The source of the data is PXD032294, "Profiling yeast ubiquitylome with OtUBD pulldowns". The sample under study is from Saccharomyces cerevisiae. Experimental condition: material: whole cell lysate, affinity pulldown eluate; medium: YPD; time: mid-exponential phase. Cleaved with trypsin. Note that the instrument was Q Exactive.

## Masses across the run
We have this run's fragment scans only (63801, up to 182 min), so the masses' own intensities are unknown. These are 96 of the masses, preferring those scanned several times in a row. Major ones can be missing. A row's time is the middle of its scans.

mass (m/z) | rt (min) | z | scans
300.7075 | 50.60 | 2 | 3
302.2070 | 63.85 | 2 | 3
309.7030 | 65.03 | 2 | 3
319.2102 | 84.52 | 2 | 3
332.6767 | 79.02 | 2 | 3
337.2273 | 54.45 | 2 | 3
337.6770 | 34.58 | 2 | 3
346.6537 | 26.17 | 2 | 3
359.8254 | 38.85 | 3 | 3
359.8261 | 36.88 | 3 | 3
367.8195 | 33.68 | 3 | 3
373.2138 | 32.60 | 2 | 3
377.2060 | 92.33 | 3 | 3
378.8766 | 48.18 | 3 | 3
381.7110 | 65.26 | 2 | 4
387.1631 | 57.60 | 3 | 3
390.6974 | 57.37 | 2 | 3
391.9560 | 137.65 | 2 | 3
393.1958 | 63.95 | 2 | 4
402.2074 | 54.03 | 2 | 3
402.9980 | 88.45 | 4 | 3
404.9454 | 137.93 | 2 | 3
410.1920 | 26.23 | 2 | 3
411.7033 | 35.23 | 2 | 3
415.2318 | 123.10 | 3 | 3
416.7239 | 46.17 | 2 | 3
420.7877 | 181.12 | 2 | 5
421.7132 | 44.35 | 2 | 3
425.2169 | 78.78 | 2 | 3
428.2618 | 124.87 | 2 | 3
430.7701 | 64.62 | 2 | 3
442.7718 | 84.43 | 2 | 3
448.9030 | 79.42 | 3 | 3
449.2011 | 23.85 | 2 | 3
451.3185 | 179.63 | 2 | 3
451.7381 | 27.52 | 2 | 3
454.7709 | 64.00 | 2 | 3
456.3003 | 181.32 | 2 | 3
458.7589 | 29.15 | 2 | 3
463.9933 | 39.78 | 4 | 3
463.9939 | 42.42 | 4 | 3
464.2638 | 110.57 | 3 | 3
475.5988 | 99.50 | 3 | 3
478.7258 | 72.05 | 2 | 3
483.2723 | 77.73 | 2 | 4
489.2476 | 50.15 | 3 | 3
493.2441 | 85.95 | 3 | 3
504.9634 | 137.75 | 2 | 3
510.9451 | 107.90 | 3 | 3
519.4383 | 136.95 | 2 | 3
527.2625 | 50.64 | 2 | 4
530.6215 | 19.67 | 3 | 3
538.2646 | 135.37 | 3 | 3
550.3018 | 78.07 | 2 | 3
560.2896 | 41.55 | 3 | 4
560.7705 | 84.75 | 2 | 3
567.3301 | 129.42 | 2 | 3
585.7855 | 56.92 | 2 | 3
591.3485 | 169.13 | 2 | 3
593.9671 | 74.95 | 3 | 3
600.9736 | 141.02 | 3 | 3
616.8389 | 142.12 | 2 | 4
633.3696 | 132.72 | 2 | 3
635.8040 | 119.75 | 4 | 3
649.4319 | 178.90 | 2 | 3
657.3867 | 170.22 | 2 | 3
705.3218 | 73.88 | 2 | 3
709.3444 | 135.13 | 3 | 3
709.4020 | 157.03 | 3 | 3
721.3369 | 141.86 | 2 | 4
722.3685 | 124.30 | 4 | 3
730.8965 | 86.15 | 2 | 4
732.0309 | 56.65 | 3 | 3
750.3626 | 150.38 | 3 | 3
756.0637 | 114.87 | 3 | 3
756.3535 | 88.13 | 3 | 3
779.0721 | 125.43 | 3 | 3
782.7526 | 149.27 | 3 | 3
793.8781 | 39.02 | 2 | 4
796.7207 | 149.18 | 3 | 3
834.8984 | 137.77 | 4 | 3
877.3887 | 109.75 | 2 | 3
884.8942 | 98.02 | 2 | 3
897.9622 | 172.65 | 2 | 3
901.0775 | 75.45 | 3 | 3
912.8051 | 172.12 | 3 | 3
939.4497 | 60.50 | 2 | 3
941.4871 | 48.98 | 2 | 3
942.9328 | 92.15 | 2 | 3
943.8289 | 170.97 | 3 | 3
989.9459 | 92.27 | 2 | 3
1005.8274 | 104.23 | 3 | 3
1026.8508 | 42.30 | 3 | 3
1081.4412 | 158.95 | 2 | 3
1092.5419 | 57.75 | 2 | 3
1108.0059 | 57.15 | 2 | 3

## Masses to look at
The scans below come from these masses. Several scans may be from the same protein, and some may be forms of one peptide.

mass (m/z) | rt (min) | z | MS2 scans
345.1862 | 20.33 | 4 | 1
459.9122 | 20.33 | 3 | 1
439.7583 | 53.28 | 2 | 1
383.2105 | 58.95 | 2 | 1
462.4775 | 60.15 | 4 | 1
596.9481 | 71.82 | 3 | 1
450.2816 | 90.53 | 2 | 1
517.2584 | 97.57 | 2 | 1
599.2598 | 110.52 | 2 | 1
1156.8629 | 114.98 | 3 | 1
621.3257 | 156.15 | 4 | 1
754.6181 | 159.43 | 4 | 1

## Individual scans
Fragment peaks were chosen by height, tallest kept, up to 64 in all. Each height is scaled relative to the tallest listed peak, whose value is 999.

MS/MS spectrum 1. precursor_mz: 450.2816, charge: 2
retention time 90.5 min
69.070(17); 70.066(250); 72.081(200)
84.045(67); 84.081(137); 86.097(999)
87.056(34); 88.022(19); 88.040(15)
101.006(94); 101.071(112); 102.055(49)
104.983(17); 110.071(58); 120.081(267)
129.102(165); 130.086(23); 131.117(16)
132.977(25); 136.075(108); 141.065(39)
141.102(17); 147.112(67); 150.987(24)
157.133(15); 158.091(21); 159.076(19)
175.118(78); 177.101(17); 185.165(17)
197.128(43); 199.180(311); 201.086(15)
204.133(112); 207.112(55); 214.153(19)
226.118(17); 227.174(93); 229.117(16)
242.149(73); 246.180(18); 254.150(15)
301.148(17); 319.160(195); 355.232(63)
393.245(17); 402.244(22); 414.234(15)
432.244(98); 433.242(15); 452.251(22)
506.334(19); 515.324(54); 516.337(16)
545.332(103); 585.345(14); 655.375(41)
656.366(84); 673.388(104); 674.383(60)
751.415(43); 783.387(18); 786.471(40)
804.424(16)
Peptide: ILQILN[Deamidated]GK [99%]
From: Probable ATP-dependent permease (ADP1, P25371)
Ions assigned: 147.112 [y1], 204.133 [y2], 319.160 [y3], 432.244 [y4], 545.332 [y5], 673.388 [y6], 786.471 [y7], 227.174 [b2], 355.232 [b3], 129.102 [y1-18], 130.086 [y1-17], 301.148 [y3-18], 414.234 [y4-18], 656.366 [y6-17], 199.180 [a2], 214.153 [internal LQ-28], 229.117 [internal LN[Deamidated]], 242.149 [internal LQ], 84.045 [immonium Q-17], 84.081 [immonium K-17], 86.097 [immonium L/I], 101.071 [immonium Q]

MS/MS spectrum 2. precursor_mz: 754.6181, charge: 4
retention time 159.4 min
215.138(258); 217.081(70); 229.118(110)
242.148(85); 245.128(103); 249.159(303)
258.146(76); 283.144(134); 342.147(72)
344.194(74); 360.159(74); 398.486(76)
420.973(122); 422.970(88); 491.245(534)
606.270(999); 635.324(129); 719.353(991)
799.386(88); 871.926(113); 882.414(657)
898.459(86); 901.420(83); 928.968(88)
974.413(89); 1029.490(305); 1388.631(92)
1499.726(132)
Peptide: ALEESKQDLEEQVKDLMFYLDSQEK [90%]
From: RING finger protein ETP1 (ETP1, P38748)
Ions assigned: 491.245 [y4], 606.270 [y5], 719.353 [y6], 882.414 [y7], 1029.490 [y8], 1388.631 [y11], 901.420 [b8], 1499.726 [b13], 871.926 [b15(2+)], 258.146 [y2-18], 799.386 [y13-18(2+)], 217.081 [internal ES], 229.118 [internal DL], 344.194 [internal SKQ], 360.159 [internal DLM]

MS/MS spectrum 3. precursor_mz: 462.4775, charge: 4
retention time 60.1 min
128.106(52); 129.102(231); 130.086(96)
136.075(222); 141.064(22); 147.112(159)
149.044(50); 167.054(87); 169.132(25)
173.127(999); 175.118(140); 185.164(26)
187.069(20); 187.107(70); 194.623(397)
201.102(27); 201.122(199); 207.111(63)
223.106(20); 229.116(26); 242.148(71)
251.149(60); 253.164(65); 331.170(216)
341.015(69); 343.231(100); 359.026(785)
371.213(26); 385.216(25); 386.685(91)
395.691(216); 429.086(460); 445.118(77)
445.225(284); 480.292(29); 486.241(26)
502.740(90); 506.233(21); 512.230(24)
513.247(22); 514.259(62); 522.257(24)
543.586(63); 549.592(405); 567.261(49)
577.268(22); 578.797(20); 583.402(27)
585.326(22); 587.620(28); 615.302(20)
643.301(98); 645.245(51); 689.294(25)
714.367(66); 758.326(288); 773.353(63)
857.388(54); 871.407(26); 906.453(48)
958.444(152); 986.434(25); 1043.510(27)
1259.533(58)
Peptide: SLLRDEEDVEGTDGRR [99%]
From: Probable ATP-dependent permease (ADP1, P25371)
Ions assigned: 175.118 [y1], 194.623 [y3(2+)], 130.086 [y3(3+)], 331.170 [y6(2+)], 395.691 [y7(2+)], 445.225 [y8(2+)], 502.740 [y9(2+)], 567.261 [y10(2+)], 689.294 [y12(2+)], 549.592 [y14(3+)], 201.122 [b2], 585.326 [b5], 714.367 [b6], 958.444 [b8], 371.213 [y3-17], 486.241 [y4-17], 773.353 [y7-17], 386.685 [y7-18(2+)], 173.127 [a2], 187.069 [internal EG], 229.116 [internal VE], 385.216 [internal LRD], 514.259 [internal LRDE]

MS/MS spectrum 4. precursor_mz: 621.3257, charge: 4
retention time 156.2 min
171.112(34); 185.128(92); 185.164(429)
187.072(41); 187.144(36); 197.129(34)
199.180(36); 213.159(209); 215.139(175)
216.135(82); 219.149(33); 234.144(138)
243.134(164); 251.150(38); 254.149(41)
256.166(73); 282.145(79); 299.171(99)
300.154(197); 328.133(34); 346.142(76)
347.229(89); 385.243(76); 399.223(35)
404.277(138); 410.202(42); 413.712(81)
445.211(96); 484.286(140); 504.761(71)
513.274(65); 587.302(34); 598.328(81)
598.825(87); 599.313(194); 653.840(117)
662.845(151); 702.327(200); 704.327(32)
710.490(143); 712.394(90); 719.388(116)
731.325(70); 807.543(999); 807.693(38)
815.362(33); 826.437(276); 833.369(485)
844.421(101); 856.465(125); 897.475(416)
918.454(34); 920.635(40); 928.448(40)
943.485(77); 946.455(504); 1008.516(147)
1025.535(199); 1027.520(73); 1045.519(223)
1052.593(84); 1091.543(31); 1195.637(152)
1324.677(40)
Peptide: SKLEEDMLVIEGLQANLDHLSK [99%]
From: RING finger protein ETP1 (ETP1, P38748)
Ions assigned: 234.144 [y2], 347.229 [y3], 484.286 [y4], 599.313 [y5], 712.394 [y6], 826.437 [y7], 897.475 [y8], 1025.535 [y9], 513.274 [y9(2+)], 1195.637 [y11], 598.328 [y11(2+)], 399.223 [y11(3+)], 1324.677 [y12], 662.845 [y12(2+)], 719.388 [y13(2+)], 216.135 [b2], 587.302 [b5], 702.327 [b6], 833.369 [b7], 946.455 [b8], 1045.519 [b9], 1008.516 [y9-17], 504.761 [y9-17(2+)], 653.840 [y12-18(2+)], 815.362 [b7-18], 928.448 [b8-18], 1027.520 [b9-18], 918.454 [a8], 171.112 [internal GL], 185.164 [internal LV-28], 187.072 [internal EG], 213.159 [internal LV], 215.139 [internal LE-28], 243.134 [internal LE], 251.150 [internal HL], 282.145 [internal IEG-18], 299.171 [internal GLQ], 300.154 [internal IEG], 598.825 [y11(2+) iso1]

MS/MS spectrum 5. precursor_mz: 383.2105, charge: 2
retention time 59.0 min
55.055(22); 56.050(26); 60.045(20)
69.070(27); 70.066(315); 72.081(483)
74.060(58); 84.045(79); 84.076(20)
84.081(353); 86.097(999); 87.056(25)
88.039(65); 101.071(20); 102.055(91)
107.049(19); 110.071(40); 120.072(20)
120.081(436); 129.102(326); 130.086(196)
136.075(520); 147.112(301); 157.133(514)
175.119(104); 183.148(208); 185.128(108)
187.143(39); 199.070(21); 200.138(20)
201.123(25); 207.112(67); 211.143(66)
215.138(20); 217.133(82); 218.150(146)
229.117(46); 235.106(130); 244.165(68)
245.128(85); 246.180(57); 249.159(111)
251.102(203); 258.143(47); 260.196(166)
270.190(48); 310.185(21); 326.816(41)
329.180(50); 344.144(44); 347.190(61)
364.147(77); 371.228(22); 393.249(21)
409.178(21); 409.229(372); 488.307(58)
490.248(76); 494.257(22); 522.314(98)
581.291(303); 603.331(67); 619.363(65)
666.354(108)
Peptide: ALSFEAK [99%]
From: Probable ATP-dependent permease (ADP1, P25371)
Ions assigned: 147.112 [y1], 218.150 [y2], 347.190 [y3], 494.257 [y4], 581.291 [y5], 185.128 [b2], 129.102 [y1-18], 130.086 [y1-17], 200.138 [y2-18], 201.123 [y2-17], 329.180 [y3-18], 157.133 [a2], 244.165 [a3], 364.147 [internal SFE], 60.045 [immonium S], 84.045 [immonium E-18], 84.081 [immonium K-17], 86.097 [immonium L/I], 102.055 [immonium E], 120.081 [immonium F]

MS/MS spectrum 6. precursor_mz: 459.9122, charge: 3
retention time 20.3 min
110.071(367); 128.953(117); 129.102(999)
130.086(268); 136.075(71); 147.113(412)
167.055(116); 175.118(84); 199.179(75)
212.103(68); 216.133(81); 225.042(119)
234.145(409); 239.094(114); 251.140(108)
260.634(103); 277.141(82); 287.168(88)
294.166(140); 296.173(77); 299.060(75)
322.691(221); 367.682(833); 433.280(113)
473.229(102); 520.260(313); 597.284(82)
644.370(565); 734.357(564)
Peptide: HRPEVDPNTGKK [90%]
From: NAD(+) kinase (UTR1, P21373)
Ions assigned: 147.113 [y1], 433.280 [y4], 644.370 [y6], 322.691 [y6(2+)], 294.166 [b2], 520.260 [b4], 260.634 [b4(2+)], 734.357 [b6], 367.682 [b6(2+)], 473.229 [b8(2+)], 129.102 [y1-18], 130.086 [y1-17], 277.141 [b2-17], 212.103 [internal PN], 287.168 [internal TGK], 110.071 [immonium H]

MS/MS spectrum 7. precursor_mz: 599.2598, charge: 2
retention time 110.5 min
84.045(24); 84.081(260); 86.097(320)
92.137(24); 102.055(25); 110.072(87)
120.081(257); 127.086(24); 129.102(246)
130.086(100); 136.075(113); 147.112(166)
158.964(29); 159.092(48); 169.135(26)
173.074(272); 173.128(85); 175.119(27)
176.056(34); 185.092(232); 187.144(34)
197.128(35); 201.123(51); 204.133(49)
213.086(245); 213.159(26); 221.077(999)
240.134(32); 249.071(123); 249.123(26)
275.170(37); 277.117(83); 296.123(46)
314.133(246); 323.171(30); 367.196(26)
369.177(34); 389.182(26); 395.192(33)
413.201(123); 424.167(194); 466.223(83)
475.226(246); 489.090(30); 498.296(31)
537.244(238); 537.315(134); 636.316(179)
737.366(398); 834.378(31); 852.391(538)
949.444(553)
Peptide: C[Methylthio]VPDTVLC[Methylthio]GAK [99%]
From: Probable ATP-dependent permease (ADP1, P25371)
Ions assigned: 147.112 [y1], 275.170 [y3], 424.167 [y4], 636.316 [y6], 737.366 [y7], 852.391 [y8], 949.444 [y9], 475.226 [y9(2+)], 249.071 [b2], 129.102 [y1-18], 130.086 [y1-17], 201.123 [y2-17], 834.378 [y8-18], 466.223 [y9-18(2+)], 221.077 [a2], 169.135 [internal VP-28], 185.092 [internal PD-28], 197.128 [internal VP], 213.086 [internal PD], 213.159 [internal VL], 296.123 [internal PDT-18], 314.133 [internal PDT], 413.201 [internal VPDT], 84.081 [immonium K-17], 86.097 [immonium L/I]

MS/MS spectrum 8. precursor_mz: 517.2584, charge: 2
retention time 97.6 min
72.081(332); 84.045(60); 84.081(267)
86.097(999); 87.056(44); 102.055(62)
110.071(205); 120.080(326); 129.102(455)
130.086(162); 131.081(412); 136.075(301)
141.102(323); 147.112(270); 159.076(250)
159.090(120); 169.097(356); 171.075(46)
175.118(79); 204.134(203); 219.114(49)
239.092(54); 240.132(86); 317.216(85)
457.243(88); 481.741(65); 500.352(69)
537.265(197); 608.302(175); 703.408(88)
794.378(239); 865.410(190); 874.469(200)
Peptide: APAWAAFDGK [99%]
From: NAD(+) kinase (UTR1, P21373)
Ions assigned: 147.112 [y1], 204.134 [y2], 537.265 [y5], 608.302 [y6], 794.378 [y7], 865.410 [y8], 481.741 [y9(2+)], 169.097 [b2], 240.132 [b3], 129.102 [y1-18], 130.086 [y1-17], 141.102 [a2], 84.081 [immonium K-17], 120.080 [immonium F], 159.090 [immonium W]

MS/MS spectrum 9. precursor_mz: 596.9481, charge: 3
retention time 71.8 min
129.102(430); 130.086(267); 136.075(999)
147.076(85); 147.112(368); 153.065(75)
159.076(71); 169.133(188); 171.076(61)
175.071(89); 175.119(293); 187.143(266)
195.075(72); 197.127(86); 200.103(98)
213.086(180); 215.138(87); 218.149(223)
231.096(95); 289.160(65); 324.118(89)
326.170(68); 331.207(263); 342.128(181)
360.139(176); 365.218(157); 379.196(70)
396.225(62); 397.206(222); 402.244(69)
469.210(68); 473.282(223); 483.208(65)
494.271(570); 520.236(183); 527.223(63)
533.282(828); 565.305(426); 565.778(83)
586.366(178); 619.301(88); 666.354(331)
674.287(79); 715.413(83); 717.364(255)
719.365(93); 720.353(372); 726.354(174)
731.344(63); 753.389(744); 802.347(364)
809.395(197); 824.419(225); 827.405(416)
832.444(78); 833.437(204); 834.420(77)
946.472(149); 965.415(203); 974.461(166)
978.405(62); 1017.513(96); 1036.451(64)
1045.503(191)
Peptide: SSNTHFQYASTAYGVR [99%]
From: NAD(+) kinase (UTR1, P21373)
Ions assigned: 175.119 [y1], 331.207 [y3], 494.271 [y4], 565.305 [y5], 666.354 [y6], 753.389 [y7], 824.419 [y8], 175.071 [b2], 527.223 [b5], 674.287 [b6], 802.347 [b7], 965.415 [b8], 483.208 [b8(2+)], 1036.451 [b9], 147.076 [a2], 136.075 [immonium Y]

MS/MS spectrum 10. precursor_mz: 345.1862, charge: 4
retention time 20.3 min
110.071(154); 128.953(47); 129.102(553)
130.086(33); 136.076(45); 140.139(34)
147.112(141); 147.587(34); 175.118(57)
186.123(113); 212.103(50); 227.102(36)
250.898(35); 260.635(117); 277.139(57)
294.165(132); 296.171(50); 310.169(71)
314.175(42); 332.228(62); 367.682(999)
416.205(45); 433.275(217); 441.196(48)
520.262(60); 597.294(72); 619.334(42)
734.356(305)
Same neutral mass as scan 6, in a different charge state and at about the same time. Recurring here: scan 6's b2, b4, b4(2+), b6, b6(2+), y1 and y4.
Peptide: HRPEVDPNTGKK [99%]
From: NAD(+) kinase (UTR1, P21373)
Ions assigned: 147.112 [y1], 332.228 [y3], 433.275 [y4], 294.165 [b2], 147.587 [b2(2+)], 520.262 [b4], 260.635 [b4(2+)], 619.334 [b5], 310.169 [b5(2+)], 734.356 [b6], 367.682 [b6(2+)], 416.205 [b7(2+)], 129.102 [y1-18], 130.086 [y1-17], 314.175 [y6-17(2+)], 277.139 [b2-17], 186.123 [internal GK], 212.103 [internal PN], 227.102 [internal PE], 441.196 [internal PEVD], 110.071 [immonium H]

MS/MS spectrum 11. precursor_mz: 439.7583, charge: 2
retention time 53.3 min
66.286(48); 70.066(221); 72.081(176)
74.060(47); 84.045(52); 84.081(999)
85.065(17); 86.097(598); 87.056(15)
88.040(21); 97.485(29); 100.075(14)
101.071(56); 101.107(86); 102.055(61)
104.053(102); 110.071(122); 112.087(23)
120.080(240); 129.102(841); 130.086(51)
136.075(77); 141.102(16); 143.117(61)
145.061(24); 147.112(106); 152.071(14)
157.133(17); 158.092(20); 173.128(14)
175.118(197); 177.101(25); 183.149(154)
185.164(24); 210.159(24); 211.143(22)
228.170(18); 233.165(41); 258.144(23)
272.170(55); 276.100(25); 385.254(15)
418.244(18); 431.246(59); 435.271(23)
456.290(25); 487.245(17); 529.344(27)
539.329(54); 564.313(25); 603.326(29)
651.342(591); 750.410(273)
Peptide: KVSEFLR [99%]
From: Probable ATP-dependent permease (ADP1, P25371)
Ions assigned: 175.118 [y1], 435.271 [y3], 564.313 [y4], 651.342 [y5], 750.410 [y6], 228.170 [b2], 158.092 [y1-17], 418.244 [y3-17], 210.159 [b2-18], 211.143 [b2-17], 101.107 [a1], 431.246 [prec-17(2+)], 72.081 [immonium V], 84.045 [immonium E-18], 84.081 [immonium K-17], 86.097 [immonium L/I], 102.055 [immonium E], 112.087 [immonium R-17], 120.080 [immonium F]

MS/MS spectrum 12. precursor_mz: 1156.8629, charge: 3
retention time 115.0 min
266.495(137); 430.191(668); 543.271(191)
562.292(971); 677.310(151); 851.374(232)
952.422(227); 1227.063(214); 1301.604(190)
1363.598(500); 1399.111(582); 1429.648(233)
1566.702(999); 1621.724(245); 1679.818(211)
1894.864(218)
Peptide: NISDLEAGTDTNDIDNTIHQTTFTSSDGTTQR [90%]
From: Probable ATP-dependent permease (ADP1, P25371)
Ions assigned: 562.292 [y5], 677.310 [y6], 851.374 [y8], 952.422 [y9], 1301.604 [y12], 1429.648 [y13], 1566.702 [y14], 1679.818 [y15], 1894.864 [y17], 1227.063 [y22(2+)], 1363.598 [y25(2+)], 1399.111 [y26(2+)], 430.191 [b4], 543.271 [b5]

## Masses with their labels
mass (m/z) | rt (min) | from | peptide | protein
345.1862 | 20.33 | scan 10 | HRPEVDPNTGKK | UTR1
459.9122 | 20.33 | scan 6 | HRPEVDPNTGKK | UTR1
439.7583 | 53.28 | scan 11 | KVSEFLR | ADP1
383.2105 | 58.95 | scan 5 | ALSFEAK | ADP1
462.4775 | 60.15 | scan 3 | SLLRDEEDVEGTDGRR | ADP1
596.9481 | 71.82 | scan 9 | SSNTHFQYASTAYGVR | UTR1
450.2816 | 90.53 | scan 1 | ILQILN[Deamidated]GK | ADP1
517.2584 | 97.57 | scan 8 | APAWAAFDGK | UTR1
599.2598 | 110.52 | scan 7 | C[Methylthio]VPDTVLC[Methylthio]GAK | ADP1
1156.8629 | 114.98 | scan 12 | NISDLEAGTDTNDIDNTIHQTTFTSSDGTTQR | ADP1
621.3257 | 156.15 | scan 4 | SKLEEDMLVIEGLQANLDHLSK | ETP1
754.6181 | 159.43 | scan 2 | ALEESKQDLEEQVKDLMFYLDSQEK | ETP1

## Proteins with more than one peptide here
- Scans 1, 3, 5, 7, 11 and 12: 6 peptides of Probable ATP-dependent permease (ADP1, P25371). These scans cover residues 171-178, 234-244, 495-501, 617-623, 657-688 and 702-717 of its 1049 residues.
- Scans 2 and 4: 2 peptides of RING finger protein ETP1 (ETP1, P38748). These scans cover residues 490-511 and 522-546 of its 585 residues.
- Scans 6, 8, 9 and 10: 3 peptides of NAD(+) kinase (UTR1, P21373). These scans cover residues 97-112, 277-288 and 394-403 of its 530 residues.